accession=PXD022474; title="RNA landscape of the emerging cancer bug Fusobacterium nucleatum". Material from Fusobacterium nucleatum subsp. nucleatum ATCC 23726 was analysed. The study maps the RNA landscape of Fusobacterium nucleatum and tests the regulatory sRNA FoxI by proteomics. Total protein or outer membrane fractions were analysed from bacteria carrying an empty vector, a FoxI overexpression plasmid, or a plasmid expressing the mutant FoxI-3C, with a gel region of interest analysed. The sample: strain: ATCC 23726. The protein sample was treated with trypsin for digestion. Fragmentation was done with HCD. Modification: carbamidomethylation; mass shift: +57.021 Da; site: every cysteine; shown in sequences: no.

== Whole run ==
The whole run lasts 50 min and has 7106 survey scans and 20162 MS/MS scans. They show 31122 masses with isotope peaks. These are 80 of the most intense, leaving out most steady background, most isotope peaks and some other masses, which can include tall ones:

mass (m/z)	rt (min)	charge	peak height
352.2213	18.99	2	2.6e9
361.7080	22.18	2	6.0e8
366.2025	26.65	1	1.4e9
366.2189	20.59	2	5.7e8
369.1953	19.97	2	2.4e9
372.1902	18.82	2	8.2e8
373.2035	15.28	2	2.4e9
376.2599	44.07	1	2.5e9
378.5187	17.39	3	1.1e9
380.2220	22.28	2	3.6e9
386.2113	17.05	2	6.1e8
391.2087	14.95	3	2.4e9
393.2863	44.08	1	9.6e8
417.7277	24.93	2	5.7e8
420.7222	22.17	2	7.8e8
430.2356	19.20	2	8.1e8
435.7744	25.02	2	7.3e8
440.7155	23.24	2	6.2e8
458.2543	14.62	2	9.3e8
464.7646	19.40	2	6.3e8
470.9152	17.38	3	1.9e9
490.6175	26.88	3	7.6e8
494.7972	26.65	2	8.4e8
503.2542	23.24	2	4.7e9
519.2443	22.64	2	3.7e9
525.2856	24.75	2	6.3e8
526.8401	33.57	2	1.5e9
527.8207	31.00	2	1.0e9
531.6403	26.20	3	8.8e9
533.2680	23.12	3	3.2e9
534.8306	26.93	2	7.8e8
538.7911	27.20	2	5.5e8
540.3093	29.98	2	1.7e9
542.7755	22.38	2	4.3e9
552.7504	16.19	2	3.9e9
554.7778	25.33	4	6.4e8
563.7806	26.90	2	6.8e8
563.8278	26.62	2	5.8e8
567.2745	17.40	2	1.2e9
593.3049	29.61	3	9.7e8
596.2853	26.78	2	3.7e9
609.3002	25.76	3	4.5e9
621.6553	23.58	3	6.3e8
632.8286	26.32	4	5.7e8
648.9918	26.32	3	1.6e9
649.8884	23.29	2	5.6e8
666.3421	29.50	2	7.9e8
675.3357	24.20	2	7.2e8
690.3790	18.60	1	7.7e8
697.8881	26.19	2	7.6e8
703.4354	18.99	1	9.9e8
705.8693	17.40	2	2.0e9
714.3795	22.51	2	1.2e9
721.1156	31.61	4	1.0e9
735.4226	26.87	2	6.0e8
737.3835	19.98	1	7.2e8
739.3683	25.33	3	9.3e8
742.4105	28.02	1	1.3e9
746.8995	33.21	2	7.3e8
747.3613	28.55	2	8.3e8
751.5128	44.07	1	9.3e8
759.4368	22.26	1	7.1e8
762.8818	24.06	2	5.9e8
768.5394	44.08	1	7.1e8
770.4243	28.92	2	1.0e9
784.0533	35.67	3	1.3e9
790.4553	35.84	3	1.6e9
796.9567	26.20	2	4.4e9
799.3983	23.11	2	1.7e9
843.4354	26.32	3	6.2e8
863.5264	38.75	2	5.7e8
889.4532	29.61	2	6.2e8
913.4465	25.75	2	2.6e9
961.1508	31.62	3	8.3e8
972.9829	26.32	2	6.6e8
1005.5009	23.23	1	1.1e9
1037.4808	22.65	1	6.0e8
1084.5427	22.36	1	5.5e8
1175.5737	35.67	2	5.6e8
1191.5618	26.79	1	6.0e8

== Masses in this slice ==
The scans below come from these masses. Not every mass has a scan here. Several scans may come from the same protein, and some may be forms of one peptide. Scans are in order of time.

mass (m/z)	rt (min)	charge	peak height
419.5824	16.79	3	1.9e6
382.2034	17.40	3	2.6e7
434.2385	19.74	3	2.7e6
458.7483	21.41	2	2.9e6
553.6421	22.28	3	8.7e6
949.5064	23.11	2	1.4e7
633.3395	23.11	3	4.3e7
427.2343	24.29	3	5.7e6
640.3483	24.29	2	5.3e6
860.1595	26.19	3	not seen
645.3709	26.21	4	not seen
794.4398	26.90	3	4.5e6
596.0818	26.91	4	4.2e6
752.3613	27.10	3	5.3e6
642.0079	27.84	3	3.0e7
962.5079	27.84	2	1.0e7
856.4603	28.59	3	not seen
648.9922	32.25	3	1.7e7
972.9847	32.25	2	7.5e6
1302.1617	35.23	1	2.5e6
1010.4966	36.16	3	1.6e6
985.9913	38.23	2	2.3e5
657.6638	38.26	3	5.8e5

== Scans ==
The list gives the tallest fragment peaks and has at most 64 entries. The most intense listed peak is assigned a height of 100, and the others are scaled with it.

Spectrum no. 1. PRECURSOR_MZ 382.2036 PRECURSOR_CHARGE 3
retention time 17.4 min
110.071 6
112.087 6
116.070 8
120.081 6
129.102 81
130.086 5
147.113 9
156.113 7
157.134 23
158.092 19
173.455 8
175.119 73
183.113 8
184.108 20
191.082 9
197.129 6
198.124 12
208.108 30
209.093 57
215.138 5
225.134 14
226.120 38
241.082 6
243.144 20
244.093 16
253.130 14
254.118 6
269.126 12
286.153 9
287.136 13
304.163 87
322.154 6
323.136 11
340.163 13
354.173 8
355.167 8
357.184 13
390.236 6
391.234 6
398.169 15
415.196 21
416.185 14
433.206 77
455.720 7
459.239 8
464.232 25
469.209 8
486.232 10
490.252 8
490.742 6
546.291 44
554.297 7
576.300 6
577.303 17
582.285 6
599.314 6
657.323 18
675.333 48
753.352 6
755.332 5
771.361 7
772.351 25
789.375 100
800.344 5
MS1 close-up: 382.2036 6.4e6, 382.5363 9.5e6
Best candidate: INKNEIEER, 99%
Source protein: ABC transporter, ATP-binding protein (HMPREF0397_0119, D5RA84)
Explained peaks: y1 +R = 175.119, y2 +E = 304.163, y3 +E = 433.206, y4 +I = 546.291, y5 +E = 675.333, y6 +N = 789.375, y7++ +K = 459.239, b5 = 599.314, y1-NH3 = 158.092, y2-H2O = 286.153, y2-NH3 = 287.136, y3-H2O = 415.196, y5-H2O = 657.323, y6-H2O = 771.361, y6-NH3 = 772.351, b5-NH3 = 582.285, int. NK = 243.144, int. NE = 244.093, int. NKNE = 486.232, Imm-R-NH3 = 112.087

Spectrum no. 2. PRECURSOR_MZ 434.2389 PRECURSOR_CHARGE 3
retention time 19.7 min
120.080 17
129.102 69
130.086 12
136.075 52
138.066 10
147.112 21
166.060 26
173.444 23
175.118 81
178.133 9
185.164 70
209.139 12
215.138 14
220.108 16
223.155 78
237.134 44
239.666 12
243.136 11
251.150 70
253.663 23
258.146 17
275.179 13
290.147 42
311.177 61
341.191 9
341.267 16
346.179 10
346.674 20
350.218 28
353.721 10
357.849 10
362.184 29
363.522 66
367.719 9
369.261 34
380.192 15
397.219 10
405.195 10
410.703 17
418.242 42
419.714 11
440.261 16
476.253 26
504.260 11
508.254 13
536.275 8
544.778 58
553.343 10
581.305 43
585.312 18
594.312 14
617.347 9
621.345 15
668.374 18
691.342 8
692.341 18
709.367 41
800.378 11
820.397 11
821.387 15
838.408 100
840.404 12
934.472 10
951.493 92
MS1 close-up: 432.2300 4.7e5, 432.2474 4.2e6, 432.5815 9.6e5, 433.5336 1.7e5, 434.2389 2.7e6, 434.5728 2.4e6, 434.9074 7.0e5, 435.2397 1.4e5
Best candidate: IVHLEQYKDR, 99%
Source protein: ABC transporter, ATP-binding protein (HMPREF0397_0119, D5RA84)
Explained peaks: y1 +R = 175.118, y2 +D = 290.147, y3 +K = 418.242, y4 +Y = 581.305, y5 +Q = 709.367, y6 +E = 838.408, y6++ = 419.714, y7 +L = 951.493, y7++ = 476.253, y8++ +H = 544.778, y8+++ = 363.522, y9++ +V = 594.312, b3 +IVH = 350.218, y5-NH3 = 692.341, y5-H2O++ = 346.179, y5-NH3++ = 346.674, y6-H2O = 820.397, y6-NH3 = 821.387, y6-H2O++ = 410.703, y7-NH3 = 934.472, y9-H2O++ = 585.312, a2 = 185.164, int. VH-CO = 209.139, int. LE-CO = 215.138, int. HL-CO = 223.155, int. VH = 237.134, int. LE = 243.136, int. HL = 251.150, int. HLE-H2O = 362.184, int. HLE = 380.192, int. HLEQ = 508.254, Imm-Y = 136.075

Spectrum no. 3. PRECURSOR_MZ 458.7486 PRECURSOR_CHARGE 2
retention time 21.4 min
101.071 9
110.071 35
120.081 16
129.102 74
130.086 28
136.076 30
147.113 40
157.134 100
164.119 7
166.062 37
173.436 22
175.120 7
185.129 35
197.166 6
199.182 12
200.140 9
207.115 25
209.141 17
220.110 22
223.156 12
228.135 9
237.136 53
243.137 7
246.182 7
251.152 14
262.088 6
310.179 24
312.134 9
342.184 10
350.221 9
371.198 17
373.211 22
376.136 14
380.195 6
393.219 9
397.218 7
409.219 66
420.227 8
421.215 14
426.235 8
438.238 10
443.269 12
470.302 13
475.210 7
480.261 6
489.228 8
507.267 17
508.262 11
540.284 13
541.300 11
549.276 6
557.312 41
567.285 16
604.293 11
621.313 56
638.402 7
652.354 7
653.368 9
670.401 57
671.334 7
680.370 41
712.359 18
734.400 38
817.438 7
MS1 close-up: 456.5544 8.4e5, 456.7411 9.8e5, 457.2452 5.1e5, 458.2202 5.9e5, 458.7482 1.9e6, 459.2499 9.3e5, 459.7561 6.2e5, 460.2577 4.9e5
Best candidate: VHLEQYK, 99%
Source protein: ABC transporter, ATP-binding protein (HMPREF0397_0119, D5RA84)
Explained peaks: y1 +K = 147.113, y2 +Y = 310.179, y3 +Q = 438.238, y4 +E = 567.285, y5 +L = 680.370, y6 +H = 817.438, y6++ = 409.219, b2 +VH = 237.136, b3 +L = 350.221, y1-H2O = 129.102, y1-NH3 = 130.086, y3-H2O = 420.227, y3-NH3 = 421.215, y4-H2O = 549.276, a2 = 209.141, int. LEQ = 371.198, int. HLE = 380.195, Imm-Q = 101.071, Imm-H = 110.071, Imm-Y = 136.076

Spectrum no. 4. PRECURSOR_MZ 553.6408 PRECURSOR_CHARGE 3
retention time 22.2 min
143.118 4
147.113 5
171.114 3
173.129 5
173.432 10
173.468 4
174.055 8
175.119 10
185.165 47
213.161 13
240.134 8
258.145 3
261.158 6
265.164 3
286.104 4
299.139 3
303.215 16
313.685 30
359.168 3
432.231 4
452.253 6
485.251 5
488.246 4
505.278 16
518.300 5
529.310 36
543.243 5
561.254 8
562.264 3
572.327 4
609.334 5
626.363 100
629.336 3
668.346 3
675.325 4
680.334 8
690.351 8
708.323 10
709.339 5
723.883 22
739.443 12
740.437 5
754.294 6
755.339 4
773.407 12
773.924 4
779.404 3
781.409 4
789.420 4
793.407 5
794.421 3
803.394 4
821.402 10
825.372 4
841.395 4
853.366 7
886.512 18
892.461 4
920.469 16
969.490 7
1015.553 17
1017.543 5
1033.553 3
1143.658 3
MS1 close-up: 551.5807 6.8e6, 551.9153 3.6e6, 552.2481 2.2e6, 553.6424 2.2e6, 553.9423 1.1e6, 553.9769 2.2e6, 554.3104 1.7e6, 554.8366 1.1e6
Best candidate: LVSSEKEFLPPEKR, 99%
Source protein: ABC transporter, ATP-binding protein (HMPREF0397_0119, D5RA84)
Explained peaks: y1 +R = 175.119, y2 +K = 303.215, y4 +PE = 529.310, y5 +P = 626.363, y5++ = 313.685, y6 +L = 739.443, y7 +F = 886.512, y8 +E = 1015.553, y9 +K = 1143.658, y9++ = 572.327, y12++ +SSE = 723.883, b2 +LV = 213.161, b7 = 773.407, b8 +F = 920.469, b9 +L = 1033.553, y5-NH3 = 609.334, a2 = 185.165, int. EK-H2O = 240.134, int. EK = 258.145, int. FL = 261.158, int. PPEK = 452.253, int. KEFL = 518.300

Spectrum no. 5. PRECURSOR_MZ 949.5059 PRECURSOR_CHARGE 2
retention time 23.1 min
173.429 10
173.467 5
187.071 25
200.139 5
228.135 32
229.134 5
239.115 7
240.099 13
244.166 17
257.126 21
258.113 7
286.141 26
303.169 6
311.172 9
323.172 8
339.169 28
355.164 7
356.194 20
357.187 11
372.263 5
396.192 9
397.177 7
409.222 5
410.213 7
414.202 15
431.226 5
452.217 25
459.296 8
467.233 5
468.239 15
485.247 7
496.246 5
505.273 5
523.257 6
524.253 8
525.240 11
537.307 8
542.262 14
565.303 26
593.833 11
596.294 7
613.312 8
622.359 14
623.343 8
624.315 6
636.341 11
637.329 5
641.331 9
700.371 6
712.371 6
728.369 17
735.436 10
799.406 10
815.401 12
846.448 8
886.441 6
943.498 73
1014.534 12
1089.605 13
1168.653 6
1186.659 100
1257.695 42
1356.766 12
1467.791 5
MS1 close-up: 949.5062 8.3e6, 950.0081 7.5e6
Best candidate: GEVQQVAPPQEIYSKPK, 99%
Source protein: ABC transporter, ATP-binding protein (HMPREF0397_0119, D5RA84)
Explained peaks: y2 +PK = 244.166, y3 +K = 372.263, y4 +S = 459.296, y5 +Y = 622.359, y9 = 1089.605, y10 +P = 1186.659, y10++ = 593.833, y11 +A = 1257.695, y12 +V = 1356.766, b2 +GE = 187.071, b3 +V = 286.141, b4 +Q = 414.202, b5 +Q = 542.262, b6 +V = 641.331, b7 +A = 712.371, y10-H2O = 1168.653, y13-NH3 = 1467.791, b4-H2O = 396.192, b4-NH3 = 397.177, b5-H2O = 524.253, b5-NH3 = 525.240, int. VQ-CO = 200.139, int. VQ = 228.135, int. QQ-CO = 229.134, int. QE-H2O = 240.099, int. QQ = 257.126, int. QE = 258.113, int. PPQ = 323.172, int. PQE = 355.164, int. VQQ = 356.194, int. PPQE = 452.217, int. PPQEI = 565.303, int. PPQEIY = 728.369

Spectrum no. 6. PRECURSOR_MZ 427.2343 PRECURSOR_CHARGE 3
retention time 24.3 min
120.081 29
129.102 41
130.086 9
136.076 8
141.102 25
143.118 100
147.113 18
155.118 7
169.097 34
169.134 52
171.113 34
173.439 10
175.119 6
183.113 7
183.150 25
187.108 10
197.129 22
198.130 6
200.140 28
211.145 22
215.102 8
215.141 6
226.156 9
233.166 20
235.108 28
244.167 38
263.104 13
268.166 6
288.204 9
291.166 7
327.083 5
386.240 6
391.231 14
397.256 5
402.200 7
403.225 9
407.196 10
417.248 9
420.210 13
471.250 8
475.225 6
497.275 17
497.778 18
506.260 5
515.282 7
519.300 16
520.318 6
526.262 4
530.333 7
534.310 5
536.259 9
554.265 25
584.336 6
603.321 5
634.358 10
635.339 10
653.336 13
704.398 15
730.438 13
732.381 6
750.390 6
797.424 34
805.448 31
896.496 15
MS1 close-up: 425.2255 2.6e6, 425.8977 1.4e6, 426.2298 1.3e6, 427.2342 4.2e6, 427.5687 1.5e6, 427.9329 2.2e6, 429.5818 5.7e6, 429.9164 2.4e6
Best candidate: VDFITGKVEGSK, 99%
Source protein: ABC transporter, ATP-binding protein (HMPREF0397_0119, D5RA84)
Explained peaks: y1 +K = 147.113, y3 +GS = 291.166, y4 +E = 420.210, y7 +GKV = 704.398, y8 +T = 805.448, y8++ = 403.225, b2 +VD = 215.102, y1-H2O = 129.102, y1-NH3 = 130.086, y4-H2O = 402.200, a2 = 187.108, Imm-F = 120.081

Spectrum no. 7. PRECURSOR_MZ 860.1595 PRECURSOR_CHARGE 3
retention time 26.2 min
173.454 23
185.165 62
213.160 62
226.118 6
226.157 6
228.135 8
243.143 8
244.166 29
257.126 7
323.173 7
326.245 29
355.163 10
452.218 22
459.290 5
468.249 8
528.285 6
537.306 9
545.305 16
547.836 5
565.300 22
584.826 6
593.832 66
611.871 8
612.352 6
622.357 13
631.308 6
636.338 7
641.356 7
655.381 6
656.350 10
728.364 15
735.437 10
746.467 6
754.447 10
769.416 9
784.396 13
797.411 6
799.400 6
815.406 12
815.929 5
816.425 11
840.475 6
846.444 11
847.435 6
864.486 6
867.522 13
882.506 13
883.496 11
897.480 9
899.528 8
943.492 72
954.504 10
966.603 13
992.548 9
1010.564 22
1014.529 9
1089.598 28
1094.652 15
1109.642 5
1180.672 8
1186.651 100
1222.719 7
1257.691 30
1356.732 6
Relative to scan 5, this peptide measures about 680.46 Da heavier. The peaks in common include scan 5's y2, y4, y5, y9, y10, y10++ and y11. Moved by the same mass: that scan's b2 to 867.522 (b8 here), b3 to 966.603 (b9 here), b4 to 1094.652 (b10 here), b5 to 1222.719 (b11 here).
Best candidate: IVLINKGEVQQVAPPQEIYSKPK, 99%
Source protein: ABC transporter, ATP-binding protein (HMPREF0397_0119, D5RA84)
Explained peaks: y2 +PK = 244.166, y4 +SK = 459.290, y5 +Y = 622.357, y6 +I = 735.437, y7 +E = 864.486, y8 +Q = 992.548, y9 +P = 1089.598, y9++ = 545.305, y10 +P = 1186.651, y10++ = 593.832, y11 +A = 1257.691, y12 +V = 1356.732, b2 +IV = 213.160, b3 +L = 326.245, b8 = 867.522, b9 +V = 966.603, b10 +Q = 1094.652, b10++ = 547.836, b11 +Q = 1222.719, b11++ = 611.871, y2-H2O = 226.157, y10-H2O++ = 584.826, a2 = 185.165, int. PQ = 226.118, int. IN = 228.135, int. QQ = 257.126, int. PPQ = 323.173, int. PQE = 355.163, int. PPQE = 452.218, int. PQEI = 468.249, int. PPQEI = 565.300, int. PQEIY = 631.308, int. PPQEIY = 728.364

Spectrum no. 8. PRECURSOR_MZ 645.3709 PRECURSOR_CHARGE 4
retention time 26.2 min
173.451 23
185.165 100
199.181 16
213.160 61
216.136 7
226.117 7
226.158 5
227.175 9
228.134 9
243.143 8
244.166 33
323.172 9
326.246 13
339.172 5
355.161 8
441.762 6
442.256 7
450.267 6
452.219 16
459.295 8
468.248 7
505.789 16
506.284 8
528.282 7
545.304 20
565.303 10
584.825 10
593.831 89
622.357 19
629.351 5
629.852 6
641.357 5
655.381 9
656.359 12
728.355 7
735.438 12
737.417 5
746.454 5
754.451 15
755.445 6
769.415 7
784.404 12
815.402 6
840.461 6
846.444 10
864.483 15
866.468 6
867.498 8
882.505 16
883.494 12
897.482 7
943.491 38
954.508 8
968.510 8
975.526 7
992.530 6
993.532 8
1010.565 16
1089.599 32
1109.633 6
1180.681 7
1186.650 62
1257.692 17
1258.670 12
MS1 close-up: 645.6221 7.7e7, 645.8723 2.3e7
The same neutral mass as scan 7, at another charge and at about the same time. Shared peaks include scan 7's y6, y7, y8, y9, y9++, y10, y10++ and y11.
Best candidate: IVLINKGEVQQVAPPQEIYSKPK, 99%
Source protein: ABC transporter, ATP-binding protein (HMPREF0397_0119, D5RA84)
Explained peaks: y2 +PK = 244.166, y4 +SK = 459.295, y5 +Y = 622.357, y6 +I = 735.438, y7 +E = 864.483, y8 +Q = 992.530, y9 +P = 1089.599, y9++ = 545.304, y10 +P = 1186.650, y10++ = 593.831, y11 +A = 1257.692, y11++ = 629.351, b2 +IV = 213.160, b3 +L = 326.246, y2-H2O = 226.158, y8-NH3 = 975.526, y10-H2O++ = 584.825, a2 = 185.165, int. LI-CO = 199.181, int. SK = 216.136, int. LI = 227.175, int. IN = 228.134, int. PPQ = 323.172, int. PQE = 355.161, int. PPQE = 452.219, int. PQEI = 468.248, int. PPQEI = 565.303, y11++ iso1 = 629.852

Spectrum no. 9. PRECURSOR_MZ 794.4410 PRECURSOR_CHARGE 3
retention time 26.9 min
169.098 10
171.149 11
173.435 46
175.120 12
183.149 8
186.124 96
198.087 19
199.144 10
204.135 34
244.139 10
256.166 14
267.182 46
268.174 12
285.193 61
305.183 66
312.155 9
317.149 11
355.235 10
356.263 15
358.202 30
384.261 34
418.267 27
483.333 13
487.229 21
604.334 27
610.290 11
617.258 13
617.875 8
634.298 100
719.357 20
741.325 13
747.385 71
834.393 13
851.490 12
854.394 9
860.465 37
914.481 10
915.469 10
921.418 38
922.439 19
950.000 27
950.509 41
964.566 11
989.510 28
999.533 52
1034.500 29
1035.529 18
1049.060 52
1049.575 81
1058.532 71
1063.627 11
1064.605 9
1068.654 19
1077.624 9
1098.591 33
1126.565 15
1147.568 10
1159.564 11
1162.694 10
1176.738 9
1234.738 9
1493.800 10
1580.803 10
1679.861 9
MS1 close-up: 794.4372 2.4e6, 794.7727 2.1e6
Best candidate: GKVVVAIRPENAILSDDGEITGK, 99%
Source protein: ABC transporter, ATP-binding protein (HMPREF0397_0119, D5RA84)
Explained peaks: y2 +GK = 204.135, y3 +T = 305.183, y4 +I = 418.267, y6 +GE = 604.334, y7 +D = 719.357, y8 +D = 834.393, y9 +S = 921.418, y10 +L = 1034.500, y17++ = 914.481, y18++ +A = 950.000, y19++ +V = 999.533, y20++ +V = 1049.060, y21++ +V = 1098.591, b2 +GK = 186.124, b3 +V = 285.193, b4 +V = 384.261, b5 +V = 483.333, b12 = 1234.738, b12++ = 617.875, b2-NH3 = 169.098, b3-H2O = 267.182, int. VV-CO = 171.149, int. VV = 199.144, y18++ iso1 = 950.509

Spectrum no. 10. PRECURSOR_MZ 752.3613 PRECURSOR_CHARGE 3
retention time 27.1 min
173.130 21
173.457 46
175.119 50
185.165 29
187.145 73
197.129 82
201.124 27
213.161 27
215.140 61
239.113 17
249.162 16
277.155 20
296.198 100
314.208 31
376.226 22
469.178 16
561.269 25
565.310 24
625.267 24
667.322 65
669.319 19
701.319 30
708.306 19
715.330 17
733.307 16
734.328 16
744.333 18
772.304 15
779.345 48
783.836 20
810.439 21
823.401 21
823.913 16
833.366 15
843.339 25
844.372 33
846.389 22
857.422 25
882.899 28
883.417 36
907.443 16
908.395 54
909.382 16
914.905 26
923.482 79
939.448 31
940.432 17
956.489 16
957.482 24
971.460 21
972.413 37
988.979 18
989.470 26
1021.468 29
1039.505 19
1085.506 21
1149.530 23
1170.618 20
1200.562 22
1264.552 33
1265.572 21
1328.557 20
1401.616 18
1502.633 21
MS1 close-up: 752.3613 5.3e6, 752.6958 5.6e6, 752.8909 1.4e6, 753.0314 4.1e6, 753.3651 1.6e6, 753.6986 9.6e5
Best candidate: ITVIYVTHDQIEAM[Oxidation]TM[Oxidation]SDR, 99%
Source protein: ABC transporter, ATP-binding protein (HMPREF0397_0119, D5RA84)
Explained peaks: y1 +R = 175.119, y5 = 625.267, y6 +M[Oxidation] = 772.304, y7 +A = 843.339, y11 = 1328.557, y12++ +H = 733.307, y13++ +T = 783.836, y14++ +V = 833.366, y15++ +Y = 914.905, y16++ +I = 971.460, b2 +IT = 215.140, b3 +V = 314.208, b10 = 1170.618, y5-CH4SO = 561.269, y6-CH4SO = 708.306, y7-CH4SO = 779.345, y9-CH4SO = 1021.468, y10-CH4SO = 1149.530, y11-CH4SO = 1264.552, y12-CH4SO = 1401.616, y15-CH4SO++ = 882.899, y16-CH4SO++ = 939.448, b2-H2O = 197.129, b3-H2O = 296.198, b15-H2O++ = 857.422, a2 = 187.145, int. VIY = 376.226

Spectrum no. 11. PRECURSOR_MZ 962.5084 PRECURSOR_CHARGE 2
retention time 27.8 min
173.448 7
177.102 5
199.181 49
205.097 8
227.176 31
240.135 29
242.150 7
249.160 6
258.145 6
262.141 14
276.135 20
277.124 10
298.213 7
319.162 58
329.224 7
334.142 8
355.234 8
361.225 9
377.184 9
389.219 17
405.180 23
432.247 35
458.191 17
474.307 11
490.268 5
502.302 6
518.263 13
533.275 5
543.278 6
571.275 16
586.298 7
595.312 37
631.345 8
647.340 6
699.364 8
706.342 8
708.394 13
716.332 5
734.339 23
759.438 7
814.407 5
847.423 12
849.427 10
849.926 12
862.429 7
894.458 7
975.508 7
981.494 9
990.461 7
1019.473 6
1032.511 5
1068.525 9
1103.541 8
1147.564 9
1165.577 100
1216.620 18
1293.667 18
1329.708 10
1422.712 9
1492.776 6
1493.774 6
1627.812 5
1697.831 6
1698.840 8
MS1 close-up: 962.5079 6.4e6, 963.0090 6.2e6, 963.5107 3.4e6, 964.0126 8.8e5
Best candidate: LIAGFEKPSSGEIYIGDK, 99%
Source protein: ABC transporter, ATP-binding protein (HMPREF0397_0119, D5RA84)
Explained peaks: y2 +DK = 262.141, y3 +G = 319.162, y4 +I = 432.247, y5 +Y = 595.312, y6 +I = 708.394, y8 +GE = 894.458, y9 +S = 981.494, y10 +S = 1068.525, y11 +P = 1165.577, y12 +K = 1293.667, y12++ = 647.340, y13 +E = 1422.712, y16 +AGF = 1697.831, y16++ = 849.427, b2 +LI = 227.176, b3 +A = 298.213, b4 +G = 355.234, b5 +F = 502.302, b6 +E = 631.345, b7 +K = 759.438, b12 = 1216.620, b13 +I = 1329.708, b14 +Y = 1492.776, y11-H2O = 1147.564, a2 = 199.181, a5 = 474.307, int. GF-CO = 177.102, int. GF = 205.097, int. EK-H2O = 240.135, int. IAG = 242.150, int. EK = 258.145, int. AGF = 276.135, int. GFE = 334.142, int. IAGF = 389.219, int. AGFE = 405.180, int. PSSGE = 458.191, int. PSSGEI = 571.275, y16++ iso1 = 849.926, b14 iso1 = 1493.774, y16 iso1 = 1698.840

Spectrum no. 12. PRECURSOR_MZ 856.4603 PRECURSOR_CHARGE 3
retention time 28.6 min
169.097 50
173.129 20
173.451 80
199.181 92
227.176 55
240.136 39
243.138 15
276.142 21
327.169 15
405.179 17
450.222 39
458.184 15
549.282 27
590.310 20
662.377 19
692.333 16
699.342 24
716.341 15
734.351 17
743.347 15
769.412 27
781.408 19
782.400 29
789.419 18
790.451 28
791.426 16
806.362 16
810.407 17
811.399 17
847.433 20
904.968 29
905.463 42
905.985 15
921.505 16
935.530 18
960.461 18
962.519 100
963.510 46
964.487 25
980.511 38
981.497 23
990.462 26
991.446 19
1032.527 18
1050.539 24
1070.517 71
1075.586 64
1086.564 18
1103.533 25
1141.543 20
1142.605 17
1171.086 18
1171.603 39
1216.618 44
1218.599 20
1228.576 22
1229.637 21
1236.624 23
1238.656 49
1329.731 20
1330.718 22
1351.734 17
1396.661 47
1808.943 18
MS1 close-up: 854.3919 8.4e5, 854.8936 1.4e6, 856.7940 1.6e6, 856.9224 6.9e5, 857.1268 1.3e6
Against scan 11, this peptide measures about 643.36 Da heavier. Shared peaks include scan 11's b2, b12 and b13. Moved by the same mass: scan 11's y3 to 962.519 (y9 here), y4 to 1075.586 (y10 here), y5 to 1238.656 (y11 here), y6 to 1351.734 (y12 here), y11 to 1808.943 (y17 here).
Best candidate: LIAGFEKPSSGEIYIGDKLVSSEK, 90%
Source protein: ABC transporter, ATP-binding protein (HMPREF0397_0119, D5RA84)
Explained peaks: y4 = 450.222, y5 +V = 549.282, y6 +L = 662.377, y9 +GDK = 962.519, y10 +I = 1075.586, y11 +Y = 1238.656, y12 +I = 1351.734, y14++ +GE = 769.412, y17 +PSS = 1808.943, y17++ = 904.968, y22++ = 1171.086, b2 +LI = 227.176, b12 = 1216.618, b13 +I = 1329.731, y16-H2O++ = 847.433, a2 = 199.181, int. AGFE = 405.179, y17++ iso1 = 905.463

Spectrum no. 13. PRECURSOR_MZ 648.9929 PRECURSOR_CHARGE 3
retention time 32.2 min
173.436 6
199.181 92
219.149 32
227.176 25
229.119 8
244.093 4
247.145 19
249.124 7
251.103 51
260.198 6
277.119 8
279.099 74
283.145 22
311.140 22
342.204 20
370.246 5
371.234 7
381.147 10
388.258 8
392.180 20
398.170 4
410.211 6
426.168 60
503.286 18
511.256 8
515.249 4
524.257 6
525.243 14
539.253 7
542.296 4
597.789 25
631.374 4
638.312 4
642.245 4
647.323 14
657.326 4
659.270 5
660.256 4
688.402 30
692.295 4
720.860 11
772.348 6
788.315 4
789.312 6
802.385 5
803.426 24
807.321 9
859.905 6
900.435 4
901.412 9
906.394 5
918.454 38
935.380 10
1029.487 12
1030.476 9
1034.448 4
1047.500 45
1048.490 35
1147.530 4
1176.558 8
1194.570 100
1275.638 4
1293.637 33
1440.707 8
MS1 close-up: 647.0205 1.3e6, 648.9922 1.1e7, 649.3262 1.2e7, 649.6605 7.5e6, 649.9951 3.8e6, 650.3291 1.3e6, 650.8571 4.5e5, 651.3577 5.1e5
Best candidate: ILDYFVFEDDGKDQIK, 99%
Source protein: ABC transporter, ATP-binding protein (HMPREF0397_0119, D5RA84)
Explained peaks: y2 +IK = 260.198, y3 +Q = 388.258, y4 +D = 503.286, y5 +K = 631.374, y6 +G = 688.402, y7 +D = 803.426, y8 +D = 918.454, y9 +E = 1047.500, y9++ = 524.257, y10 +F = 1194.570, y10++ = 597.789, y11 +V = 1293.637, y11++ = 647.323, y12 +F = 1440.707, y12++ = 720.860, y13++ +Y = 802.385, y14++ +D = 859.905, b2 +IL = 227.176, b3 +D = 342.204, y3-H2O = 370.246, y3-NH3 = 371.234, y9-H2O = 1029.487, y9-NH3 = 1030.476, y9-H2O++ = 515.249, y10-H2O = 1176.558, y11-H2O = 1275.638, y11-H2O++ = 638.312, a2 = 199.181, int. FV-CO = 219.149, int. LD = 229.119, int. DQ = 244.093, int. FV = 247.145, int. FE-CO = 249.124, int. DY-CO = 251.103, int. FE = 277.119, int. DY = 279.099, int. YF-CO = 283.145, int. YF = 311.140, int. LDY = 392.180, int. YFV = 410.211, int. DYF = 426.168, int. LDYF = 539.253

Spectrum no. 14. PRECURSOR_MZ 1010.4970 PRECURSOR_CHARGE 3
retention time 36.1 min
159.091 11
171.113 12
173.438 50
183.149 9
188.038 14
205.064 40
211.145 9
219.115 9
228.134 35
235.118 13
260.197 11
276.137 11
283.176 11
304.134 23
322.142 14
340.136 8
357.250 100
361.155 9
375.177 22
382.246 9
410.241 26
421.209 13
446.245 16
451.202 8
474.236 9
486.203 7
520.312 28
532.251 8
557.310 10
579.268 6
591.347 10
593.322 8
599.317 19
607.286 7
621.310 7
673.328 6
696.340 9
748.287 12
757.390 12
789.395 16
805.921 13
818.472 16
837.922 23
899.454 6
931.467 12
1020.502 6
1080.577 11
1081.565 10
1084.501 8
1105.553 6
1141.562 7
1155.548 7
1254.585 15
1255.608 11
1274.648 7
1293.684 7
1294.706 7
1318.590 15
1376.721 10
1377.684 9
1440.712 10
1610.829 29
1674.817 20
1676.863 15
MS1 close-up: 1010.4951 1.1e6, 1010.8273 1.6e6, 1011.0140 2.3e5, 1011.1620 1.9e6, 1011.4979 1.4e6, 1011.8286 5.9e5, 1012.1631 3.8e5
Best candidate: GIGM[Oxidation]VFQSYAVWPHM[Oxidation]NVFDNIAYPLK, 99%
Source protein: ABC transporter, ATP-binding protein (HMPREF0397_0119, D5RA84)
Explained peaks: y2 +LK = 260.197, y3 +P = 357.250, y4 +Y = 520.312, y5 +A = 591.347, y7 +NI = 818.472, y9 +FD = 1080.577, y11 +NV = 1293.684, y12 +M[Oxidation] = 1440.712, y13++ +H = 789.395, y14 +P = 1674.817, y14++ = 837.922, b2 +GI = 171.113, b3 +G = 228.134, b5 +M[Oxidation]V = 474.236, b6 +F = 621.310, b22++ = 1255.608, y12-CH4SO = 1376.721, y13-CH4SO++ = 757.390, y14-CH4SO = 1610.829, y14-CH4SO++ = 805.921, b5-CH4SO = 410.241, b6-CH4SO = 557.310, a5 = 446.245, int. GM[Oxidation]V = 304.134, int. SYA = 322.142, int. M[Oxidation]NV = 361.155, int. SYAV = 421.209, int. GM[Oxidation]VF = 451.202, Imm-W = 159.091

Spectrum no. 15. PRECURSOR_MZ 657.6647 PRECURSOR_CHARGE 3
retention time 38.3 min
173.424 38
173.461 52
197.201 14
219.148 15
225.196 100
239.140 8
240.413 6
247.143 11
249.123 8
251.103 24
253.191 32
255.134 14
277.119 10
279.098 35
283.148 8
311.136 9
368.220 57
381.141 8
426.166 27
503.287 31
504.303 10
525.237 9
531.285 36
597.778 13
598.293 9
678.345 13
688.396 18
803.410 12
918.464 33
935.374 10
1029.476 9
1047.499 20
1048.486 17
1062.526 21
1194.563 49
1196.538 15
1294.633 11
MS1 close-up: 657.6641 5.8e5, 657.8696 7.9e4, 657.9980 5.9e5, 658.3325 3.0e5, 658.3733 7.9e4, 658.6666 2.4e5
Compared with scan 13, the neutral mass is about 26.02 Da heavier. Recurring here: scan 13's y4, y6, y7, y8, y9, y10 and y10++. Moved by the same mass: scan 13's b2 to 253.191, b3 to 368.220.
Best candidate: [Delta:H(2)C(2)]-ILDYFVFEDDGKDQIK, 90%
Source protein: ABC transporter, ATP-binding protein (HMPREF0397_0119, D5RA84)
Explained peaks: y4 = 503.287, y6 +GK = 688.396, y7 +D = 803.410, y8 +D = 918.464, y9 +E = 1047.499, y10 +F = 1194.563, y10++ = 597.778, b2 +[Delta:H(2)C(2)]-IL = 253.191, b3 +D = 368.220, b4 +Y = 531.285, b5 +F = 678.345, y9-H2O = 1029.476, a2 = 225.196, int. FV-CO = 219.148, int. FV = 247.143, int. FE-CO = 249.123, int. DY-CO = 251.103, int. FE = 277.119, int. DY = 279.098, int. DYF = 426.166, int. DYFV = 525.237

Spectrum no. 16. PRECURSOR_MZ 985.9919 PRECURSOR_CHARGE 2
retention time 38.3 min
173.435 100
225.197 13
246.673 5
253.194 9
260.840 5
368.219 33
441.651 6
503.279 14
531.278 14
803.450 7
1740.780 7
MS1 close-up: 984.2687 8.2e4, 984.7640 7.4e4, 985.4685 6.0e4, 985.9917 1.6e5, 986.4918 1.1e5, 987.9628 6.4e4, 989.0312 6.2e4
Best candidate: [Delta:H(2)C(2)]-ILDYFVFEDDGKDQIK, 40%
Source protein: ABC transporter, ATP-binding protein (HMPREF0397_0119, D5RA84), if the peptide is right
Explained peaks: y4 = 503.279, b2 +[Delta:H(2)C(2)]-IL = 253.194, b3 +D = 368.219, b4 +Y = 531.278, a2 = 225.197

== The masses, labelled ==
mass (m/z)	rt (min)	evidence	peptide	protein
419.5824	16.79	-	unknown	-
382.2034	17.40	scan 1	INKNEIEER	ABC transporter, ATP-binding protein (D5RA84)
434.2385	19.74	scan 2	IVHLEQYKDR	ABC transporter, ATP-binding protein (D5RA84)
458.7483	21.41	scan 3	VHLEQYK	ABC transporter, ATP-binding protein (D5RA84)
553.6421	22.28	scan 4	LVSSEKEFLPPEKR	ABC transporter, ATP-binding protein (D5RA84)
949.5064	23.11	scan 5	GEVQQVAPPQEIYSKPK	ABC transporter, ATP-binding protein (D5RA84)
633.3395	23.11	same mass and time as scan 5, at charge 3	GEVQQVAPPQEIYSKPK	ABC transporter, ATP-binding protein (D5RA84)
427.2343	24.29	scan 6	VDFITGKVEGSK	ABC transporter, ATP-binding protein (D5RA84)
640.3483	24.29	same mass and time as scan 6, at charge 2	VDFITGKVEGSK	ABC transporter, ATP-binding protein (D5RA84)
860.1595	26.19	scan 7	IVLINKGEVQQVAPPQEIYSKPK	ABC transporter, ATP-binding protein (D5RA84)
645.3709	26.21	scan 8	IVLINKGEVQQVAPPQEIYSKPK	ABC transporter, ATP-binding protein (D5RA84)
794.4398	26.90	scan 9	GKVVVAIRPENAILSDDGEITGK	ABC transporter, ATP-binding protein (D5RA84)
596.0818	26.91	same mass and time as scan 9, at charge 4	GKVVVAIRPENAILSDDGEITGK	ABC transporter, ATP-binding protein (D5RA84)
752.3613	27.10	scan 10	ITVIYVTHDQIEAM[Oxidation]TM[Oxidation]SDR	ABC transporter, ATP-binding protein (D5RA84)
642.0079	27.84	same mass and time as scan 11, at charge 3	LIAGFEKPSSGEIYIGDK	ABC transporter, ATP-binding protein (D5RA84)
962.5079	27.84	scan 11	LIAGFEKPSSGEIYIGDK	ABC transporter, ATP-binding protein (D5RA84)
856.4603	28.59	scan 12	LIAGFEKPSSGEIYIGDKLVSSEK	ABC transporter, ATP-binding protein (D5RA84)
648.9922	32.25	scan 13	ILDYFVFEDDGKDQIK	ABC transporter, ATP-binding protein (D5RA84)
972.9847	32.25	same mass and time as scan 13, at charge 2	ILDYFVFEDDGKDQIK	ABC transporter, ATP-binding protein (D5RA84)
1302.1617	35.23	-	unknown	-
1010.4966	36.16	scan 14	GIGM[Oxidation]VFQSYAVWPHM[Oxidation]NVFDNIAYPLK	ABC transporter, ATP-binding protein (D5RA84)
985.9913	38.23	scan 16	[Delta:H(2)C(2)]-ILDYFVFEDDGKDQIK (only a guess)	ABC transporter, ATP-binding protein (D5RA84), if the peptide is right
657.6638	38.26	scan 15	[Delta:H(2)C(2)]-ILDYFVFEDDGKDQIK	ABC transporter, ATP-binding protein (D5RA84)

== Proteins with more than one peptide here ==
- Scans 1, 2, 3, 4, 5, 6, 7, 8, 9, 10, 11, 12, 13, 14 and 15: 13 peptides of ABC transporter, ATP-binding protein (HMPREF0397_0119, D5RA84). These scans cover residues 48-105, 109-117, 124-133, 189-230, 241-252, 271-293 and 338-353 of its 356 residues. Scan 16 may belong here too.